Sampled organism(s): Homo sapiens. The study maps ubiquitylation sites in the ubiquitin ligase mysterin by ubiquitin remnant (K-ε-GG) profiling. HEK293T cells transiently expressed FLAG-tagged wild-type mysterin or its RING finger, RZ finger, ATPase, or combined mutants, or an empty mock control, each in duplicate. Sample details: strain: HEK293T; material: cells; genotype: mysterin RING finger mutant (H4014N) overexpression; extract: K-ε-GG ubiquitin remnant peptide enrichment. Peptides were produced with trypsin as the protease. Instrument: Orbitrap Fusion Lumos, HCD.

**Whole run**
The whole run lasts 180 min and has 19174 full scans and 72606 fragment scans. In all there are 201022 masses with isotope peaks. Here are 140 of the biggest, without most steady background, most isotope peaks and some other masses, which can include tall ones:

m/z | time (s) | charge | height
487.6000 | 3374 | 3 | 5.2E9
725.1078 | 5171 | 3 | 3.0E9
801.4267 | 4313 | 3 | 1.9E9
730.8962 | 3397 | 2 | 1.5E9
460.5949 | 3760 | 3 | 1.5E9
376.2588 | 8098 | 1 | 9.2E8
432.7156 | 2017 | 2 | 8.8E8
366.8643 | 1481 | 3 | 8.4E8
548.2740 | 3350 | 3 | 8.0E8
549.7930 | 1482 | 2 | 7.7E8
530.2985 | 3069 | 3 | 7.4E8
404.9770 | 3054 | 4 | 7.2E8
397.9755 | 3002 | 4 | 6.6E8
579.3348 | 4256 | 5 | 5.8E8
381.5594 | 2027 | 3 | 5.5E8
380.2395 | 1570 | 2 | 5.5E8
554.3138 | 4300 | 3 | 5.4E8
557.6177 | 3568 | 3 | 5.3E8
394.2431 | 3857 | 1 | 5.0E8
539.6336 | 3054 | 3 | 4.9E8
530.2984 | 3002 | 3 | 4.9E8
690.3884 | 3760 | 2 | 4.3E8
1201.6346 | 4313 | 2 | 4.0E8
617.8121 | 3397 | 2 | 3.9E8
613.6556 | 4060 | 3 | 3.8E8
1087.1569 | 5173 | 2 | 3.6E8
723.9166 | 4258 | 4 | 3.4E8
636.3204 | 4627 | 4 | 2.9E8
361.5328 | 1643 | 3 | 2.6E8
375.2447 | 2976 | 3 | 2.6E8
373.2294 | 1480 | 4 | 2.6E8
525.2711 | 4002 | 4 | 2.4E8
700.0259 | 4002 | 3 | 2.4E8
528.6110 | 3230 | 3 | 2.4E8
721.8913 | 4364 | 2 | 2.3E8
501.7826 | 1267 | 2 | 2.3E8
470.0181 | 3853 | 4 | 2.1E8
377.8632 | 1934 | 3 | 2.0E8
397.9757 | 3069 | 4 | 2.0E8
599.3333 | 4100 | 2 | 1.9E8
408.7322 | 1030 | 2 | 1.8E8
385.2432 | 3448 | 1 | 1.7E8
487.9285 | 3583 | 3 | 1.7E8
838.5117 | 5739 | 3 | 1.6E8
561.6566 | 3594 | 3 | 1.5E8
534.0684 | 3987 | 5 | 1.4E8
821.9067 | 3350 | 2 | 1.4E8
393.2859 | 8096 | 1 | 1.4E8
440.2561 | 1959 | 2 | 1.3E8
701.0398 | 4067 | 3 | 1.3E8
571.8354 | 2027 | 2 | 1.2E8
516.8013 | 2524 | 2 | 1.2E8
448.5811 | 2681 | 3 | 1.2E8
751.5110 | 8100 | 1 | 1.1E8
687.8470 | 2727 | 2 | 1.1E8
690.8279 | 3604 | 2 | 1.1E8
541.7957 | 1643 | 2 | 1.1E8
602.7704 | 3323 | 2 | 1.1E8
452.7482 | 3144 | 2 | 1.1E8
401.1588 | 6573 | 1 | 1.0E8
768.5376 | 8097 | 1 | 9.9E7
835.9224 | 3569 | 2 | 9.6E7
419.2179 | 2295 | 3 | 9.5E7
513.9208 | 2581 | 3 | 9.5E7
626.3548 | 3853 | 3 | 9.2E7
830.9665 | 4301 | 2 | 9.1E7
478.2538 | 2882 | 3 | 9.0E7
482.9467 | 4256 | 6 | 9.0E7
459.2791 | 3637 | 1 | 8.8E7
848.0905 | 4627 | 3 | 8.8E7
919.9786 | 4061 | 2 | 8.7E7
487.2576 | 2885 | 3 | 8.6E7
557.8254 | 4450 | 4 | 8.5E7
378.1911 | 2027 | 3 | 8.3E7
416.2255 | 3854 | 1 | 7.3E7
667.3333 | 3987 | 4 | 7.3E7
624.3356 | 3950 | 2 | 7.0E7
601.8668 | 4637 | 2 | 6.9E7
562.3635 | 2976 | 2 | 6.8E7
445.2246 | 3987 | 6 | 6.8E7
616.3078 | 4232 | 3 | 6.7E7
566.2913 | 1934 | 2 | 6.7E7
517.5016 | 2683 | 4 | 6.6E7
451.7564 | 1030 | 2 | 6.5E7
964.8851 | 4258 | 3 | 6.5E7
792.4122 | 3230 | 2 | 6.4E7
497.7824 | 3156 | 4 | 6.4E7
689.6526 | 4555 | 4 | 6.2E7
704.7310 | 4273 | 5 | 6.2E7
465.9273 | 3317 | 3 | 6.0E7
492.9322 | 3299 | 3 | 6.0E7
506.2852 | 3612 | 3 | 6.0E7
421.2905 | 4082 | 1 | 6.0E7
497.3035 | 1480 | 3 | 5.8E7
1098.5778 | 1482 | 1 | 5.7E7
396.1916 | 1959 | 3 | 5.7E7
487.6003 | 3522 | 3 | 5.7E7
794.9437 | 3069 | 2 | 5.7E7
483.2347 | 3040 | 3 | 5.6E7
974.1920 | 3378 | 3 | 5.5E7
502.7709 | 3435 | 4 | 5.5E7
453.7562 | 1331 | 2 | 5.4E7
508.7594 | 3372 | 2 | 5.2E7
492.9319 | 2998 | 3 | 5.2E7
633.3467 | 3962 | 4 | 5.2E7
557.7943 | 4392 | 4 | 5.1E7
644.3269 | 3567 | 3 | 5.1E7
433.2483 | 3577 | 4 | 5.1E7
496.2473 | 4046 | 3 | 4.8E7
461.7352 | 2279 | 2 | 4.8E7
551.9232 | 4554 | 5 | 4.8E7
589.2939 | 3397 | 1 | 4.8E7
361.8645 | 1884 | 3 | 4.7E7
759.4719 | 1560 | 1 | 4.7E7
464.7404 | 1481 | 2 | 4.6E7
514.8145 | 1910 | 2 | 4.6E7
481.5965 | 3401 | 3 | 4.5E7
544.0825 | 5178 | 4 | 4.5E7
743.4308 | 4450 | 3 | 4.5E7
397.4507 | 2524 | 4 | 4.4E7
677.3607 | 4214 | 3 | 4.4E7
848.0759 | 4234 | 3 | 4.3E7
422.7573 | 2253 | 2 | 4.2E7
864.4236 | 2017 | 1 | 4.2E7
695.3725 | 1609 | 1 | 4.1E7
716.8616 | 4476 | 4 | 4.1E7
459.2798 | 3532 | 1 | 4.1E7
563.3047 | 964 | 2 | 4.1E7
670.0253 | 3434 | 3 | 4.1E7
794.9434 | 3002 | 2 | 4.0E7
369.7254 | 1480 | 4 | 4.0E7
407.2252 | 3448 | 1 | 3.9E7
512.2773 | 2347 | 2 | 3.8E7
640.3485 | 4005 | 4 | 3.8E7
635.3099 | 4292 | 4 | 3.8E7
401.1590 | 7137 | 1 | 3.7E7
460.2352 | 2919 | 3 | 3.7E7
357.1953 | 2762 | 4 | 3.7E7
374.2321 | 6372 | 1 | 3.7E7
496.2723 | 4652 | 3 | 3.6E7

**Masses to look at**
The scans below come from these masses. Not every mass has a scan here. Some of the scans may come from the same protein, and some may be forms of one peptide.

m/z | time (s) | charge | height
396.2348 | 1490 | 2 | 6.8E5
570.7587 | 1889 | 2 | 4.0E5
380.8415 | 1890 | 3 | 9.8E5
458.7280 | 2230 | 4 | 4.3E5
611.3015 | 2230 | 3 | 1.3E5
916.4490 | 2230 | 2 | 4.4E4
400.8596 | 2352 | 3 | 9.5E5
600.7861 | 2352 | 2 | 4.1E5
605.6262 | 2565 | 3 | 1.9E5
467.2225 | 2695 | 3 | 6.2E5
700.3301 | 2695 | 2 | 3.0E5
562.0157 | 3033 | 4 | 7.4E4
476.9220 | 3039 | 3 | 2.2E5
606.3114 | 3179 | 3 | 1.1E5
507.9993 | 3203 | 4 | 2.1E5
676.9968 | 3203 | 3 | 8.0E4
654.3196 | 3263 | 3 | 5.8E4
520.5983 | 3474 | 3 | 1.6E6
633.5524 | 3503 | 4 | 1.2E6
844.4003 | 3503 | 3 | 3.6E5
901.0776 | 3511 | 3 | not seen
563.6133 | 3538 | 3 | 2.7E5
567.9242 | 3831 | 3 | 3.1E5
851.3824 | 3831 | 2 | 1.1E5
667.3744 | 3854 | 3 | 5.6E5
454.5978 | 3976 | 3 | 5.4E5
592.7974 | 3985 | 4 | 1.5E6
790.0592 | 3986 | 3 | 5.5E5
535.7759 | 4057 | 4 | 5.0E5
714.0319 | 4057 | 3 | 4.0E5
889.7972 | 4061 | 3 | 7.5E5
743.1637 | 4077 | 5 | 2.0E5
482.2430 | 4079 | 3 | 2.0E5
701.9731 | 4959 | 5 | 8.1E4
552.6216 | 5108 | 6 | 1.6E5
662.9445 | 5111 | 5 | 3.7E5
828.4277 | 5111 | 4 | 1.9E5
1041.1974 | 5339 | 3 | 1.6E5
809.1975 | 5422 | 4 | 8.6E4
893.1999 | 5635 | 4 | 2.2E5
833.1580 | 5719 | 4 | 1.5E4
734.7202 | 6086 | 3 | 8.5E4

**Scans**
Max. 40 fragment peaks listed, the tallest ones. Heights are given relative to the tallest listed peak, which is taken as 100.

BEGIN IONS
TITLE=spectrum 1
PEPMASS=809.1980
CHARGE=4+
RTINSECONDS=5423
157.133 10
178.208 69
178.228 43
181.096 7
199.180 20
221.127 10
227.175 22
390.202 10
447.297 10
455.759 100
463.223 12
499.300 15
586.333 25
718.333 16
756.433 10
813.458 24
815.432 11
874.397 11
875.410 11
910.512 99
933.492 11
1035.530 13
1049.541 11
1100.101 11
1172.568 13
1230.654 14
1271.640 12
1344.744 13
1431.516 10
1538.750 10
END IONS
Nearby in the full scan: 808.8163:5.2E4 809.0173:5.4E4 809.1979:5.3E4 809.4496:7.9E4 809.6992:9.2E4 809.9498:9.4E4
Rank 1: ILTFLETYLASGHQK[GG]PLPTVPGGLSPVQR, probability 60%
From: T-complex protein 11-like protein 1 (TCP11L1, Q9NUJ3), if the peptide is right
Explained peaks: y4 at 499.300, y5 at 586.333, y7 at 756.433, y8 at 813.458, y9 at 910.512, y9++ at 455.759, b2 at 227.175, a2 at 199.180, FLE internal at 390.202

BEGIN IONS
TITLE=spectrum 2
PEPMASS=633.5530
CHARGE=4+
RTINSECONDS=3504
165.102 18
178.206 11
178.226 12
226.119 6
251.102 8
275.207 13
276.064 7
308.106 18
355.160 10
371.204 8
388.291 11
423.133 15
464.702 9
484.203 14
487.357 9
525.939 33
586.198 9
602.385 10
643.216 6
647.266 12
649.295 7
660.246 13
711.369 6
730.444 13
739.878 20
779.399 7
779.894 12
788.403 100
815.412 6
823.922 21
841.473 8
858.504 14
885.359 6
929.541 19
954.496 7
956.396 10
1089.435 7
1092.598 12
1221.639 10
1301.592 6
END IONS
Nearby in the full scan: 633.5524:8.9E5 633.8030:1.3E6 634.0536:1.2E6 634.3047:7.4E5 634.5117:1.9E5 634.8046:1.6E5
Rank 1: FC[Carbamidomethyl]DYGK[GG]APGAEEYAQQDVLKK, probability 99%
From: 2',3'-cyclic-nucleotide 3'-phosphodiesterase (CNP, P09543)
Explained peaks: y2 at 275.207, y3 at 388.291, y4 at 487.357, y5 at 602.385, y6 at 730.444, y7 at 858.504, y8 at 929.541, y9 at 1092.598, y10 at 1221.639, y12++ at 711.369, y13++ at 739.878, y14++ at 788.403, y14+++ at 525.939, y15++ at 823.922, b2 at 308.106, b3 at 423.133, b4 at 586.198, b5 at 643.216, b6 at 885.359, b7 at 956.396, y7-NH3 at 841.473, y14-H2O++ at 779.399, y14-NH3++ at 779.894, y15-NH3++ at 815.412, b11-NH3++ at 647.266, APG internal at 226.119, C[Carbamidomethyl]D internal at 276.064, PGAE internal at 355.160, GK[GG]A internal at 371.204, PGAEE internal at 484.203

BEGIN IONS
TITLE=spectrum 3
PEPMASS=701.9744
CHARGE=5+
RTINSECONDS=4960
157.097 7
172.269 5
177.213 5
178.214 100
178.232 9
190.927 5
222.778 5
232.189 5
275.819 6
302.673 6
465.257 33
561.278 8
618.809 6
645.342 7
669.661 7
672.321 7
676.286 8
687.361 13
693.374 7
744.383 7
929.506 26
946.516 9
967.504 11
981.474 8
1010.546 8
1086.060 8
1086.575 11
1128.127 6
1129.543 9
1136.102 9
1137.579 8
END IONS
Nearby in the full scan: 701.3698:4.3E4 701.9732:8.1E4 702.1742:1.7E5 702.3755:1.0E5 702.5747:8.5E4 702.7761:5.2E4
Rank 1: GVTNMALAHEIVVN[Deamidated]GDFQIKPVELPENSLK[GG]K, probability 50%
From: T-complex protein 11-like protein 1 (TCP11L1, Q9NUJ3), if the peptide is right
Explained peaks: y7 at 929.506, y7++ at 465.257, y18++ at 1086.060, b2 at 157.097, b7 at 687.361, b11 at 1137.579

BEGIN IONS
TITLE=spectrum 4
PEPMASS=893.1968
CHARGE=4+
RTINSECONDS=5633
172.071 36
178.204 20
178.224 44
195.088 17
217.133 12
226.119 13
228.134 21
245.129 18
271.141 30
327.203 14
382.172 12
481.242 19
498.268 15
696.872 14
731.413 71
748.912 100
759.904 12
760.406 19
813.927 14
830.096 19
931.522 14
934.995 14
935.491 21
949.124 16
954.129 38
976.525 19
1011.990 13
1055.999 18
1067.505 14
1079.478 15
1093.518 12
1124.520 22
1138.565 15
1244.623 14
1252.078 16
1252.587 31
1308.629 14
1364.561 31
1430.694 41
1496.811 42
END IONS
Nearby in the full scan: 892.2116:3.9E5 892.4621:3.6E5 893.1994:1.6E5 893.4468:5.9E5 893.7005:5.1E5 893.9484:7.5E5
Rank 1: not identified

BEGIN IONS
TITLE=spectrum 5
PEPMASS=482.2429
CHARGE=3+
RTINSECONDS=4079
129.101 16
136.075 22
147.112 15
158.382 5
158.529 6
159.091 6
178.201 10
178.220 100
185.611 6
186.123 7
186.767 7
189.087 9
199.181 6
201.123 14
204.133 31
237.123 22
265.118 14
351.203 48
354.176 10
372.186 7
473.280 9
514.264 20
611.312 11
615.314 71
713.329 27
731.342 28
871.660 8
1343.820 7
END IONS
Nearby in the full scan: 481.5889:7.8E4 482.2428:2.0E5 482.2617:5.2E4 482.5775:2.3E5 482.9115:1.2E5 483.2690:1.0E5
Rank 1: EK[GG]MDLVTYFGK, probability 99%
From: 2',3'-cyclic-nucleotide 3'-phosphodiesterase (CNP, P09543)
Explained peaks: y1 at 147.112, y2 at 204.133, y3 at 351.203, y4 at 514.264, y5 at 615.314, b2 at 372.186, b5 at 731.342, y1-H2O at 129.101, y2-H2O at 186.123, b2-H2O at 354.176, b5-H2O at 713.329, VT internal at 201.123, TY-CO internal at 237.123, TY internal at 265.118, imm Y at 136.075

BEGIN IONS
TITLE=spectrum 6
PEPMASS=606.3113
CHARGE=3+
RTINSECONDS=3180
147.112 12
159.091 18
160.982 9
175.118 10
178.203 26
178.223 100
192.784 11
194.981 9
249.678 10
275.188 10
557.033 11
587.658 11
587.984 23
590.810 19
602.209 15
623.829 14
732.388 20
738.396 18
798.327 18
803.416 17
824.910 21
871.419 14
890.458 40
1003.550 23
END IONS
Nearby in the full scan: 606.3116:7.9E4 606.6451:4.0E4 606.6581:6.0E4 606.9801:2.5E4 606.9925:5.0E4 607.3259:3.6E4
Rank 1: EKNQWQLSADDLK[GG]K, probability 85%
From: 2',3'-cyclic-nucleotide 3'-phosphodiesterase (CNP, P09543)
Explained peaks: y1 at 147.112, y5 at 732.388, y6 at 803.416, y7 at 890.458, y8 at 1003.550, imm W at 159.091

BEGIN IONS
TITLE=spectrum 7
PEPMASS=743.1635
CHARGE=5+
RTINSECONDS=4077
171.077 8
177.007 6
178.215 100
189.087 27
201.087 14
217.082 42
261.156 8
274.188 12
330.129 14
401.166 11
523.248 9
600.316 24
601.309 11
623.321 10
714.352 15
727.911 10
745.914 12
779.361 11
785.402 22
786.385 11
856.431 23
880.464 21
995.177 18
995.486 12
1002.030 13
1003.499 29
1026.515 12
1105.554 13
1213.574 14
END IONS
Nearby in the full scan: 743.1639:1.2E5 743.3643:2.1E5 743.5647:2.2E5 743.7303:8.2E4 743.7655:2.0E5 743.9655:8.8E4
Rank 1: SEAEEAITSFN[Deamidated]GHKPPGSSEPITVK[GG]FAANPNQNK, probability 90%
From: ELAV-like protein 1 (ELAVL1, Q15717)
Explained peaks: y2 at 261.156, y5 at 600.316, y6 at 714.352, y7 at 785.402, y8 at 856.431, y9 at 1003.499, y10++ at 623.321, y20++ at 1105.554, b2 at 217.082, a2 at 189.087, EA internal at 201.087, EAE internal at 330.129, AEEA internal at 401.166

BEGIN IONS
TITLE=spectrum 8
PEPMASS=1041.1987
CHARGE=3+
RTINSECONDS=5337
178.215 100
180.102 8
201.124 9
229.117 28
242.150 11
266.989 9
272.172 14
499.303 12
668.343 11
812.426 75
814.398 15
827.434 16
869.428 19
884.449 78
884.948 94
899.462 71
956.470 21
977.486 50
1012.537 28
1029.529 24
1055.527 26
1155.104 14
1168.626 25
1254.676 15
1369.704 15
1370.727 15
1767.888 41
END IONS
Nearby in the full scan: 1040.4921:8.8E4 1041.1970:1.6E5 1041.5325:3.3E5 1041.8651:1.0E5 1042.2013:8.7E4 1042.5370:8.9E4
Rank 1: VELSEQQLQLWPSDVDK[GG]LSPTDNLPR, probability 90%
From: 2',3'-cyclic-nucleotide 3'-phosphodiesterase (CNP, P09543)
Explained peaks: y2 at 272.172, y4 at 499.303, y7 at 812.426, y8 at 899.462, y9 at 1012.537, y10 at 1254.676, y11 at 1369.704, y15 at 1767.888, y15++ at 884.449, y16++ at 977.486, b2 at 229.117, b7 at 814.398, b9 at 1055.527, b10 at 1168.626, a2 at 201.124, QL internal at 242.150, y15++ 13C at 884.948

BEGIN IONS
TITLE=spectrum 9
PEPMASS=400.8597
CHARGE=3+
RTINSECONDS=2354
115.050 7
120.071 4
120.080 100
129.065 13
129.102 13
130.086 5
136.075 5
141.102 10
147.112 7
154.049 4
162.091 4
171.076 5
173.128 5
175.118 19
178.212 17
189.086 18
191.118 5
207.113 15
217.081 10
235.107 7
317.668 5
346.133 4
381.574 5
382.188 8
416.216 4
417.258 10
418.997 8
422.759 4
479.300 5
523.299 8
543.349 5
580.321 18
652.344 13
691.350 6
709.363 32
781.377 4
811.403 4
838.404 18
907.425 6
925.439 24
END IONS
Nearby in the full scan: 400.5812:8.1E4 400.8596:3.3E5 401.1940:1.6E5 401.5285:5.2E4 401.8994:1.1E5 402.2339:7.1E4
Rank 1: GAFSEEYK[GG]R, probability 99%
From: 2',3'-cyclic-nucleotide 3'-phosphodiesterase (CNP, P09543)
Explained peaks: y1 at 175.118, y2 at 417.258, y3 at 580.321, y4 at 709.363, y5 at 838.404, y6 at 925.439, b2 at 129.065, y4-H2O at 691.350, y6-H2O at 907.425, SE-CO internal at 189.086, FS-CO internal at 207.113, SE internal at 217.081, FS internal at 235.107, imm F at 120.080, imm Y at 136.075

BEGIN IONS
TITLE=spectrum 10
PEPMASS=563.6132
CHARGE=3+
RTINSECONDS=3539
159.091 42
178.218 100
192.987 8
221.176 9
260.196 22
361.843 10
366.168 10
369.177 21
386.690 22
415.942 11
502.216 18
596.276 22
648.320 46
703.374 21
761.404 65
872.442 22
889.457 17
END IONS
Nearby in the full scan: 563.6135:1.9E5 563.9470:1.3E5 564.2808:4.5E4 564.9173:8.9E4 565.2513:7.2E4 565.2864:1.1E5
Rank 1: EK[GG]NQWQLSADDLK, probability 90%
From: 2',3'-cyclic-nucleotide 3'-phosphodiesterase (CNP, P09543)
Explained peaks: y2 at 260.196, y6 at 648.320, y7 at 761.404, y8 at 889.457, y8-NH3 at 872.442, b4-H2O at 596.276, imm W at 159.091

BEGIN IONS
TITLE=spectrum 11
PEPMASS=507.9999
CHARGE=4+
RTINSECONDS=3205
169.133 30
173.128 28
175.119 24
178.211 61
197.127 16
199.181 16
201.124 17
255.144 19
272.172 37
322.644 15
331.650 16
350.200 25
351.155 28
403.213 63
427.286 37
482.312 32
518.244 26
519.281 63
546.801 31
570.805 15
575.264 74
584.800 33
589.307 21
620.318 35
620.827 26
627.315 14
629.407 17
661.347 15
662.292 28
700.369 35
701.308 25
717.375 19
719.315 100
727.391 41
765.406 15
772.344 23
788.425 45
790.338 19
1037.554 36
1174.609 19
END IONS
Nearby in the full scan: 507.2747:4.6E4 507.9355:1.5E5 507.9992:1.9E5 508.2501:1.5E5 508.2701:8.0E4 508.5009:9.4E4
Rank 1: YK[GG]HALPVGGMAAGSGDMPR, probability 99%
From: T-complex protein 11-like protein 1 (TCP11L1, Q9NUJ3)
Explained peaks: y1 at 175.119, y2 at 272.172, y3 at 403.213, y4 at 518.244, y5 at 575.264, y6 at 662.292, y6++ at 331.650, y7 at 719.315, b5 at 727.391, b9 at 1037.554, b9++ at 519.281, b10++ at 584.800, b11++ at 620.318, y2-NH3 at 255.144, y6-H2O++ at 322.644, y7-H2O at 701.308, y7-H2O++ at 351.155, y8-H2O at 772.344, PV-CO internal at 169.133, PV internal at 197.127

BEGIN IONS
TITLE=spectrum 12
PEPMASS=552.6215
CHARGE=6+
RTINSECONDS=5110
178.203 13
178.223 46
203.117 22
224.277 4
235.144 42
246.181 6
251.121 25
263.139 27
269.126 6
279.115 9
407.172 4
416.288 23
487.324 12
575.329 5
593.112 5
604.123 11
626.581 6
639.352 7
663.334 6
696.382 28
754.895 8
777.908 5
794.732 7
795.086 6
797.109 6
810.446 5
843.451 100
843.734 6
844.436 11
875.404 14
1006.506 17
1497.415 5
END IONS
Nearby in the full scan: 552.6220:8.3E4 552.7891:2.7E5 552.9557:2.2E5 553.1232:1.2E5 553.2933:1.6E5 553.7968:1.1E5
Rank 1: FMQASEDLLKEHYVDLK[GG]DRPFFAGLVK, probability 85%
From: Isoform 3 of Nucleoside diphosphate kinase B (NME2, P22392-2) (or a close relative)
Explained peaks: y2 at 246.181, y4 at 416.288, y5 at 487.324, y10++ at 575.329, y11++ at 696.382, y13++ at 810.446, y19+++ at 797.109, b2 at 279.115, b3 at 407.172, a2 at 251.121

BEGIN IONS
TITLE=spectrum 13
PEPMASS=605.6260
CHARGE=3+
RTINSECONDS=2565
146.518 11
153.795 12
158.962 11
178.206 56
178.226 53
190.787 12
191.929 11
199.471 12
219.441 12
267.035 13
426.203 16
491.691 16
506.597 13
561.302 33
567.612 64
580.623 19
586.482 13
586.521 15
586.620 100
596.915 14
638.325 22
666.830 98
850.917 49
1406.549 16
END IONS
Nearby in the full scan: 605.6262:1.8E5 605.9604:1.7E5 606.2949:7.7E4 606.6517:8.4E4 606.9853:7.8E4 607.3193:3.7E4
Rank 1: [Gln->pyro-Glu]-QEK[GG]GGSRGEEVGELSR, probability 60%
From: 2',3'-cyclic-nucleotide 3'-phosphodiesterase (CNP, P09543), if the peptide is right
Explained peaks: y5 at 561.302, y12++ at 638.325, y13++ at 666.830

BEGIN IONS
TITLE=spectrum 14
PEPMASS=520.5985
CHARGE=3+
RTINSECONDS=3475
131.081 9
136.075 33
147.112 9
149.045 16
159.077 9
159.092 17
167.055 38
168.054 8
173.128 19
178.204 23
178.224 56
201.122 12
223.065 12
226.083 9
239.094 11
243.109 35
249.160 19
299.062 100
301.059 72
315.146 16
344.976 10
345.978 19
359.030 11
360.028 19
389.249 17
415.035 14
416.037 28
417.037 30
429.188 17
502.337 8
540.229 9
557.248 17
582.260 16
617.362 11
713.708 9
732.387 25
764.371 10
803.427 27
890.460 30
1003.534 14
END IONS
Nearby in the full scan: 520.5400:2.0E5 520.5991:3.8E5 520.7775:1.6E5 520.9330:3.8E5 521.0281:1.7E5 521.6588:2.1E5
Relative to scan 6, this peptide measures about 257.14 Da lighter. Shared peaks include that scan's y1, y5, y6, y7 and y8.
Rank 1: NQWQLSADDLK[GG]K, probability 98%
From: 2',3'-cyclic-nucleotide 3'-phosphodiesterase (CNP, P09543)
Explained peaks: y1 at 147.112, y2 at 389.249, y3 at 502.337, y4 at 617.362, y5 at 732.387, y6 at 803.427, y7 at 890.460, y8 at 1003.534, b2 at 243.109, b3 at 429.188, b4 at 557.248, b2-NH3 at 226.083, b4-NH3 at 540.229, imm W at 159.092

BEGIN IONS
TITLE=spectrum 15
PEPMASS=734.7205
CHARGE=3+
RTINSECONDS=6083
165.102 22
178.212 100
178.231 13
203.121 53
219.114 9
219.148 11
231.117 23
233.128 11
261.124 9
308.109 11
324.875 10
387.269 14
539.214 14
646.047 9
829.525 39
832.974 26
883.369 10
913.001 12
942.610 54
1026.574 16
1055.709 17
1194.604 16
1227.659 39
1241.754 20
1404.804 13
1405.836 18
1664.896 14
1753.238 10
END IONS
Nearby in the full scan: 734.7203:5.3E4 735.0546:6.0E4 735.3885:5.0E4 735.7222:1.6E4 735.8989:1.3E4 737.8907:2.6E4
Rank 1: MVFC[Carbamidomethyl]PYYDAILSK[GG]ILVR, probability 99%
From: T-complex protein 11-like protein 1 (TCP11L1, Q9NUJ3)
Explained peaks: y3 at 387.269, y6 at 829.525, y7 at 942.610, y8 at 1055.709, y10 at 1241.754, y11 at 1404.804, y13++ at 832.974, y14++ at 913.001, b2 at 231.117, a2 at 203.121, PY-CO internal at 233.128, PY internal at 261.124, FC[Carbamidomethyl] internal at 308.109, PYYD internal at 539.214

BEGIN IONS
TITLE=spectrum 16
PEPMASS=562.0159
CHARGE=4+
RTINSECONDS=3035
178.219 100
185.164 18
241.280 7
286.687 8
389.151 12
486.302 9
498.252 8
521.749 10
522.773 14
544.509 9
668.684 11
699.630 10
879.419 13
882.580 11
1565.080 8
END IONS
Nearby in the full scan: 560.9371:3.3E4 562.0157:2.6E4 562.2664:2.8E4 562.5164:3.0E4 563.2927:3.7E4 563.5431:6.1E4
Rank 1: C[Carbamidomethyl]DLVLDAAHEK[GG]STESSSGPK, probability 50%; alternatively C[Carbamidomethyl]DLVLDAAHEKSTESSSGPK[GG], probability 10%
Too few site-determining ions to place the modification firmly.
From: Ataxin-2 (ATXN2, Q99700), if the peptide is right
Explained peaks, taking the likeliest candidate: y9 at 879.419, b3 at 389.151

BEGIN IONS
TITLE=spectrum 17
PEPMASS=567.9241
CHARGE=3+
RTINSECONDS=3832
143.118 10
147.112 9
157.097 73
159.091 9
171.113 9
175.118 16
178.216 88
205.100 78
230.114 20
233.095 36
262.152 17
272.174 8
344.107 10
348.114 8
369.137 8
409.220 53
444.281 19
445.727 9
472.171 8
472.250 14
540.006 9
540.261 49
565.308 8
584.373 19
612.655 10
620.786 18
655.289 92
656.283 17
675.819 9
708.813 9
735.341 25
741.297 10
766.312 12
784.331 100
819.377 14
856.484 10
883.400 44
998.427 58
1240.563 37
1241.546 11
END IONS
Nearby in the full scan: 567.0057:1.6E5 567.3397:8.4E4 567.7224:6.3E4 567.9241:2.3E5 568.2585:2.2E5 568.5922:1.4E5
Rank 1: TMTQK[GG]DVEDMFSR, probability 99%
From: ELAV-like protein 1 (ELAVL1, Q15717)
Explained peaks: y1 at 175.118, y2 at 262.152, y3 at 409.220, y4 at 540.261, y5 at 655.289, y6 at 784.331, y7 at 883.400, y8 at 998.427, y9 at 1240.563, y9++ at 620.786, y11++ at 735.341, b2 at 233.095, a2 at 205.100, TQ internal at 230.114, TQK[GG] internal at 472.250

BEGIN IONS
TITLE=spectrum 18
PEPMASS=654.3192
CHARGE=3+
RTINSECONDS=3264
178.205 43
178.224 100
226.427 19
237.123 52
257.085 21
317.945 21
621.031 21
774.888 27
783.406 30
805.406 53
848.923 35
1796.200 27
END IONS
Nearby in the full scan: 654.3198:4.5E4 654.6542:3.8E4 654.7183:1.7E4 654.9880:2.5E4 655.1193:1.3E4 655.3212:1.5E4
Rank 1: TYSPK[GG]C[Carbamidomethyl]DLVLDAAHEK, probability 60%
From: Ataxin-2 (ATXN2, Q99700), if the peptide is right
Explained peaks: y7 at 783.406, y13++ at 805.406, y14++ at 848.923, a2 at 237.123

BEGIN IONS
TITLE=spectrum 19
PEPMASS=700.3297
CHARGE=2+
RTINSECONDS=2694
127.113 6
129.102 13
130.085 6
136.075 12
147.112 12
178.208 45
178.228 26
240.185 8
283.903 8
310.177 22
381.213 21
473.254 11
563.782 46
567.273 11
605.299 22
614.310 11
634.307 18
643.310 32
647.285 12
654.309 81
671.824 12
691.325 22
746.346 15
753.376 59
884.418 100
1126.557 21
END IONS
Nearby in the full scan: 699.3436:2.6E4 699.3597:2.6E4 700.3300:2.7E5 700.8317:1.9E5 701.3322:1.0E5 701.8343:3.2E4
Rank 1: DGTK[GG]MVSADAYK, probability 99%
From: 2',3'-cyclic-nucleotide 3'-phosphodiesterase (CNP, P09543)
Explained peaks: y1 at 147.112, y2 at 310.177, y3 at 381.213, y5 at 567.273, y6 at 654.309, y7 at 753.376, y8 at 884.418, y9 at 1126.557, y9++ at 563.782, y10++ at 614.310, b5 at 647.285, b6 at 746.346, y1-H2O at 129.102, y1-NH3 at 130.085, y10-H2O++ at 605.299, y11-NH3++ at 634.307, prec-H2O++ at 691.325, K[GG]MV internal at 473.254, imm Y at 136.075

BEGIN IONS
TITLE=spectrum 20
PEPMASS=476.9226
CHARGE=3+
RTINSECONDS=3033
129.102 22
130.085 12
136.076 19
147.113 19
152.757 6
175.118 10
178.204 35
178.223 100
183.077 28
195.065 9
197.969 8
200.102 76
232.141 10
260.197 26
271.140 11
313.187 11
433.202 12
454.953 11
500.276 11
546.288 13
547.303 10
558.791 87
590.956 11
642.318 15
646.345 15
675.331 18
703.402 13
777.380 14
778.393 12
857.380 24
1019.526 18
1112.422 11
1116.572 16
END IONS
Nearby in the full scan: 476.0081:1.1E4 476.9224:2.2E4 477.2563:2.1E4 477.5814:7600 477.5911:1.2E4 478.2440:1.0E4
Rank 1: AQIPK[GG]MEQELK, probability 99%
From: DCN1-like protein 1 (DCUN1D1, Q96GG9)
Explained peaks: y1 at 147.113, y2 at 260.197, y5 at 646.345, y6 at 777.380, y7 at 1019.526, y8 at 1116.572, y8++ at 558.791, b2 at 200.102, b3 at 313.187, y1-H2O at 129.102, y1-NH3 at 130.085, y4-NH3 at 500.276, b2-NH3 at 183.077, PK[GG]MEQE internal at 857.380

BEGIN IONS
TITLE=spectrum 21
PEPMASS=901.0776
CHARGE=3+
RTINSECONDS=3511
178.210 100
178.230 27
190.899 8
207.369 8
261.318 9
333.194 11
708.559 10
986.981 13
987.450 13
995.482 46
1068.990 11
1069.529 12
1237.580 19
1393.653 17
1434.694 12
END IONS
Rank 1: MEDTSFPSGGNAIGVNSASSK[GG]TDTGR via the M+1 peak, probability 60%
From: Protein enabled homolog (ENAH, Q8N8S7), if the peptide is right
Explained peaks: y3 at 333.194, y11 at 1237.580, y13 at 1393.653, y20++ at 995.482, y20-NH3++ at 986.981

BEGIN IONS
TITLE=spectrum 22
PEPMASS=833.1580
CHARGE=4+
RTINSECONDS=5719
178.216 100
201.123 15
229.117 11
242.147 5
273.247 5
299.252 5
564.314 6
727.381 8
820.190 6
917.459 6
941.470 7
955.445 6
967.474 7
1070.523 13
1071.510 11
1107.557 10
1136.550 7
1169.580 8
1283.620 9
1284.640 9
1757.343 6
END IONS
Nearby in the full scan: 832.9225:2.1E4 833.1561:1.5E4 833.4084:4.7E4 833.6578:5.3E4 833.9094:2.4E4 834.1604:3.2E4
Rank 1: DLVGMGHHFLPSEPTK[GG]WNVEDVYEFIR, probability 90%
From: Polyhomeotic-like protein 2 (PHC2, Q8IXK0)
Explained peaks: y4 at 564.314, y5 at 727.381, y7 at 941.470, y8 at 1070.523, y9 at 1169.580, y10 at 1283.620, b2 at 229.117, b10 at 1107.557, a2 at 201.123

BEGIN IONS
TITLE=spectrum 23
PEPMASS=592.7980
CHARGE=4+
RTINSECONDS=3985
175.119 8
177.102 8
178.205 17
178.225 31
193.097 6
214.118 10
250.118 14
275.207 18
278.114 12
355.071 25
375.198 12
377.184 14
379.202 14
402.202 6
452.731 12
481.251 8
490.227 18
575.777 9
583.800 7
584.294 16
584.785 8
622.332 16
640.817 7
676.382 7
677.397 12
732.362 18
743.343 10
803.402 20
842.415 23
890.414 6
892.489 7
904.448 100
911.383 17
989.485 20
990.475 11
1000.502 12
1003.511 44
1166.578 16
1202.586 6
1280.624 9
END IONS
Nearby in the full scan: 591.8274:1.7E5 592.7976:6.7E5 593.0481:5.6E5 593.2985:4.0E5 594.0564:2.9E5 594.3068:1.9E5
Rank 1: VAGHSLGYGFVNYVTAK[GG]DAER, probability 99%
From: ELAV-like protein 1 (ELAVL1, Q15717)
Explained peaks: y1 at 175.119, y3 at 375.198, y4 at 490.227, y5 at 732.362, y6 at 803.402, y6++ at 402.202, y7 at 904.448, y7++ at 452.731, y8 at 1003.511, y9 at 1166.578, y9++ at 583.800, y10 at 1280.624, y10++ at 640.817, b7 at 622.332, b9 at 842.415, b10 at 989.485, b12 at 1202.586, VN internal at 214.118, NY-CO internal at 250.118, NY internal at 278.114, VNY internal at 377.184

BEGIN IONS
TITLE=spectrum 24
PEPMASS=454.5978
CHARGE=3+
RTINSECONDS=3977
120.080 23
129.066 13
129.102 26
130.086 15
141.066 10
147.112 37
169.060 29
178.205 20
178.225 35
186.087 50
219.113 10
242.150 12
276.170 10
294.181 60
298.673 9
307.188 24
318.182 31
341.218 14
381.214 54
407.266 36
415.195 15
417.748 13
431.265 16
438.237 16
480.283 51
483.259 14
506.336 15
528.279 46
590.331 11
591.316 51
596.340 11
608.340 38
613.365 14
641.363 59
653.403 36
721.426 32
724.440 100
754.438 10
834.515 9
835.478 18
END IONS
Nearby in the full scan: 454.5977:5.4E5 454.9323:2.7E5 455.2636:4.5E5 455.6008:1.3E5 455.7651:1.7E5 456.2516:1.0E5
Rank 1: LGDK[GG]ILQVSFK, probability 99%
From: ELAV-like protein 1 (ELAVL1, Q15717)
Explained peaks: y1 at 147.112, y2 at 294.181, y3 at 381.214, y4 at 480.283, y5 at 608.340, y6 at 721.426, y7 at 834.515, y9++ at 596.340, b4 at 528.279, b5 at 641.363, y1-H2O at 129.102, y1-NH3 at 130.086, y2-H2O at 276.170, y5-H2O at 590.331, y5-NH3 at 591.316, a5 at 613.365, LQ internal at 242.150, LQV internal at 341.218, GDK[GG] internal at 415.195, imm F at 120.080

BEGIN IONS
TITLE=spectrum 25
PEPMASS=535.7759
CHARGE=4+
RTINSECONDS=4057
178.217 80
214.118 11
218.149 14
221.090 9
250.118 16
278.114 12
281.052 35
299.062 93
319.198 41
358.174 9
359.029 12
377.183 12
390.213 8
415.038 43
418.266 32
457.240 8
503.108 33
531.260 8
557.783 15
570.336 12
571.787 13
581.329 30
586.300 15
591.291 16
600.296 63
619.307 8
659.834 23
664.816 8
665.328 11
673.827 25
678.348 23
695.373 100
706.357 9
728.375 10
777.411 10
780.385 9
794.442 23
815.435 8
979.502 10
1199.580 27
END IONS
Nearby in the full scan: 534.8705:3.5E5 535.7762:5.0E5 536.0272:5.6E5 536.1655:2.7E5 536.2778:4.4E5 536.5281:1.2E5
Rank 1: DK[GG]VAGHSLGYGFVNYVTAK, probability 99%
From: ELAV-like protein 1 (ELAVL1, Q15717)
Explained peaks: y2 at 218.149, y3 at 319.198, y4 at 418.266, y5 at 581.329, y6 at 695.373, y7 at 794.442, b2 at 358.174, b3 at 457.240, b9 at 979.502, b10++ at 571.787, b11 at 1199.580, b11++ at 600.296, b12++ at 673.827, b14++ at 780.385, b18+++ at 665.328, y6-NH3 at 678.348, y7-NH3 at 777.411, b11-H2O++ at 591.291, b12-H2O++ at 664.816, VN internal at 214.118, NY-CO internal at 250.118, NY internal at 278.114, VNY internal at 377.183

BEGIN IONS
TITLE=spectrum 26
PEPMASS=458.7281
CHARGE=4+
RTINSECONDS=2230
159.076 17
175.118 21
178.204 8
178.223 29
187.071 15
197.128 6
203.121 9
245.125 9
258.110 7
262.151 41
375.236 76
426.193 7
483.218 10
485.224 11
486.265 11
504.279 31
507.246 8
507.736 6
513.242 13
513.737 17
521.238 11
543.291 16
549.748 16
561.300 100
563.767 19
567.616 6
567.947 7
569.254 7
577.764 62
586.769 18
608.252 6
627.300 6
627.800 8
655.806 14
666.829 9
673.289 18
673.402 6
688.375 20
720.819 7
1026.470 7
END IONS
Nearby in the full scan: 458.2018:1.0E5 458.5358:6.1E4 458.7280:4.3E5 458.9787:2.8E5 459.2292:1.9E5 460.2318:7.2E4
Rank 1: QEK[GG]GGSRGEEVGELSR, probability 99%
From: 2',3'-cyclic-nucleotide 3'-phosphodiesterase (CNP, P09543)
Explained peaks: y1 at 175.118, y2 at 262.151, y3 at 375.236, y4 at 504.279, y5 at 561.300, y13++ at 666.829, b2 at 258.110, b10++ at 586.769, y2-NH3 at 245.125, y4-H2O at 486.265, y5-H2O at 543.291, b3-NH3 at 483.218, b9-NH3 at 1026.470, b9-H2O++ at 513.242, b9-NH3++ at 513.737, b10-H2O++ at 577.764, b11-H2O++ at 627.300, b12-H2O++ at 655.806, b13-NH3++ at 720.819, GE-CO internal at 159.076, GE internal at 187.071, b11-H2O++ 13C at 627.800

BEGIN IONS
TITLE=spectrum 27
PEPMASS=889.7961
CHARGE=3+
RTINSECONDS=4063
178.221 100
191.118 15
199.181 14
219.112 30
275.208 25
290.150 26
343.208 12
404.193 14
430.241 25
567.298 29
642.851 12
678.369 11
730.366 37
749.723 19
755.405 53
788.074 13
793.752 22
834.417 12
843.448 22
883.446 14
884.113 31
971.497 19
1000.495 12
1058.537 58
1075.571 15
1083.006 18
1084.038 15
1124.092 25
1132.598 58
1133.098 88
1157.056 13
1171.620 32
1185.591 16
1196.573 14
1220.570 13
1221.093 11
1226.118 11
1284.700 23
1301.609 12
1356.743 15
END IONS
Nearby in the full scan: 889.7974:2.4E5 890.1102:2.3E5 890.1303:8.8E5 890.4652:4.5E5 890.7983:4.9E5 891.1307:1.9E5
Rank 1: FAANPNQNK[GG]NVALLSQLYHSPAR, probability 99%
From: ELAV-like protein 1 (ELAVL1, Q15717)
Explained peaks: y3 at 343.208, y4 at 430.241, y5 at 567.298, y6 at 730.366, y7 at 843.448, y8 at 971.497, y9 at 1058.537, y10 at 1171.620, y11 at 1284.700, y11++ at 642.851, y12++ at 678.369, y19++ at 1132.598, b2 at 219.112, b3 at 290.150, b4 at 404.193, y18-NH3++ at 1075.571, y19-NH3++ at 1124.092, a2 at 191.118, prec-NH3+++ at 884.113, y19++ 13C at 1133.098

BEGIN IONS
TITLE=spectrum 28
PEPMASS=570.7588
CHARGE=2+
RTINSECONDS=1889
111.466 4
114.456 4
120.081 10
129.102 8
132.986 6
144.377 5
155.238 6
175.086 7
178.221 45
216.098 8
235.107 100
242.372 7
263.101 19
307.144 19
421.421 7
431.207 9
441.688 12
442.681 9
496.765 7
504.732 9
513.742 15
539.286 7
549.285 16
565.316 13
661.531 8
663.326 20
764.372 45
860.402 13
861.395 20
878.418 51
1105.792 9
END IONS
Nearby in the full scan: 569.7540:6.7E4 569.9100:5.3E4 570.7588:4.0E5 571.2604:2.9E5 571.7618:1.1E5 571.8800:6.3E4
Rank 1: DFNTNK[GG]C[Carbamidomethyl]K, probability 98%
From: ELAV-like protein 1 (ELAVL1, Q15717) (or a close relative)
Explained peaks: y2 at 307.144, y3 at 549.285, y4 at 663.326, y5 at 764.372, y6 at 878.418, b2 at 263.101, y1-H2O at 129.102, y6-H2O at 860.402, y6-NH3 at 861.395, y7-NH3++ at 504.732, a2 at 235.107, NT internal at 216.098, imm F at 120.081

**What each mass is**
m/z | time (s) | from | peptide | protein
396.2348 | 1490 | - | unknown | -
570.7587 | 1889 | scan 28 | DFNTNK[GG]C[Carbamidomethyl]K | ELAVL1 (or a close relative)
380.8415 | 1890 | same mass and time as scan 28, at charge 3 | DFNTNK[GG]C[Carbamidomethyl]K | ELAVL1 (or a close relative)
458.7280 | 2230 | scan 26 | QEK[GG]GGSRGEEVGELSR | CNP
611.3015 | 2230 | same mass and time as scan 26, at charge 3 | QEK[GG]GGSRGEEVGELSR | CNP
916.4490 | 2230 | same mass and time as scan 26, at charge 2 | QEK[GG]GGSRGEEVGELSR | CNP
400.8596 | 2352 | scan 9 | GAFSEEYK[GG]R | CNP
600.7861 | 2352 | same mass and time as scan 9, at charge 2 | GAFSEEYK[GG]R | CNP
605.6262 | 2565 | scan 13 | [Gln->pyro-Glu]-QEK[GG]GGSRGEEVGELSR (uncertain) | CNP, if the peptide is right
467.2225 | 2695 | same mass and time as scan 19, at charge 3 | DGTK[GG]MVSADAYK | CNP
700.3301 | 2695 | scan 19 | DGTK[GG]MVSADAYK | CNP
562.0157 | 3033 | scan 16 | C[Carbamidomethyl]DLVLDAAHEK[GG]STESSSGPK (only a guess) | ATXN2, if the peptide is right
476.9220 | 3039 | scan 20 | AQIPK[GG]MEQELK | DCUN1D1
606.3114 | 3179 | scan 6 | EKNQWQLSADDLK[GG]K | CNP
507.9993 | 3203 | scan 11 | YK[GG]HALPVGGMAAGSGDMPR | TCP11L1
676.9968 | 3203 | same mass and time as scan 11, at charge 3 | YK[GG]HALPVGGMAAGSGDMPR | TCP11L1
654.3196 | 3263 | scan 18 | TYSPK[GG]C[Carbamidomethyl]DLVLDAAHEK (uncertain) | ATXN2, if the peptide is right
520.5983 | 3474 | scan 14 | NQWQLSADDLK[GG]K | CNP
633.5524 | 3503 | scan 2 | FC[Carbamidomethyl]DYGK[GG]APGAEEYAQQDVLKK | CNP
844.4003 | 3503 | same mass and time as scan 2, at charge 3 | FC[Carbamidomethyl]DYGK[GG]APGAEEYAQQDVLKK | CNP
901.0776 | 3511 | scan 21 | MEDTSFPSGGNAIGVNSASSK[GG]TDTGR via the M+1 peak (uncertain) | ENAH, if the peptide is right
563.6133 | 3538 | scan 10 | EK[GG]NQWQLSADDLK | CNP
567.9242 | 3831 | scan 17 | TMTQK[GG]DVEDMFSR | ELAVL1
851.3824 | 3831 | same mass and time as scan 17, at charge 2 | TMTQK[GG]DVEDMFSR | ELAVL1
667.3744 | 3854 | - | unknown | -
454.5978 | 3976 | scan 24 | LGDK[GG]ILQVSFK | ELAVL1
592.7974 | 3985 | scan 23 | VAGHSLGYGFVNYVTAK[GG]DAER | ELAVL1
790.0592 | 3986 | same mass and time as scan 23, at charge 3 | VAGHSLGYGFVNYVTAK[GG]DAER | ELAVL1
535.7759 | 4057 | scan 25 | DK[GG]VAGHSLGYGFVNYVTAK | ELAVL1
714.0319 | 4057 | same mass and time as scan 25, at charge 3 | DK[GG]VAGHSLGYGFVNYVTAK | ELAVL1
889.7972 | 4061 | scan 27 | FAANPNQNK[GG]NVALLSQLYHSPAR | ELAVL1
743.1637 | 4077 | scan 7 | SEAEEAITSFN[Deamidated]GHKPPGSSEPITVK[GG]FAANPNQNK | ELAVL1
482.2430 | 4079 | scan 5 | EK[GG]MDLVTYFGK | CNP
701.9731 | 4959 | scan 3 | GVTNMALAHEIVVN[Deamidated]GDFQIKPVELPENSLK[GG]K (uncertain) | TCP11L1, if the peptide is right
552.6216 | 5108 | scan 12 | FMQASEDLLKEHYVDLK[GG]DRPFFAGLVK | NME2 (or a close relative)
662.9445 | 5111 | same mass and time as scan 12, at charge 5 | FMQASEDLLKEHYVDLK[GG]DRPFFAGLVK | NME2 (or a close relative)
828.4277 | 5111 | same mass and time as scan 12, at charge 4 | FMQASEDLLKEHYVDLK[GG]DRPFFAGLVK | NME2 (or a close relative)
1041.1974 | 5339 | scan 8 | VELSEQQLQLWPSDVDK[GG]LSPTDNLPR | CNP
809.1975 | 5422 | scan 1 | ILTFLETYLASGHQK[GG]PLPTVPGGLSPVQR (uncertain) | TCP11L1, if the peptide is right
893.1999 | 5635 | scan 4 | unknown | -
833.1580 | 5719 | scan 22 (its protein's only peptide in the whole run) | DLVGMGHHFLPSEPTK[GG]WNVEDVYEFIR | PHC2 (rests on one peptide)
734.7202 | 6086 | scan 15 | MVFC[Carbamidomethyl]PYYDAILSK[GG]ILVR | TCP11L1

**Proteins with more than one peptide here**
- Scans 2, 5, 6, 8, 9, 10, 14, 19 and 26: 9 peptides of 2',3'-cyclic-nucleotide 3'-phosphodiesterase (CNP, P09543). These scans cover residues 76-87, 94-102, 163-176, 234-244, 256-276, 300-325 and 354-369 of its 421 residues. Scan 13 may belong here too.
- Scans 7, 17, 23, 24, 25, 27 and 28: 7 peptides of ELAV-like protein 1 (ELAVL1, Q15717). These scans cover residues 54-76, 116-128, 158-205, 278-285 and 310-320 of its 326 residues. 1 of the peptides could also come from a close relative.
- Scans 11 and 15: 2 peptides of T-complex protein 11-like protein 1 (TCP11L1, Q9NUJ3). These scans cover residues 280-298 and 492-508 of its 509 residues. Scans 1 and 3 may belong here too.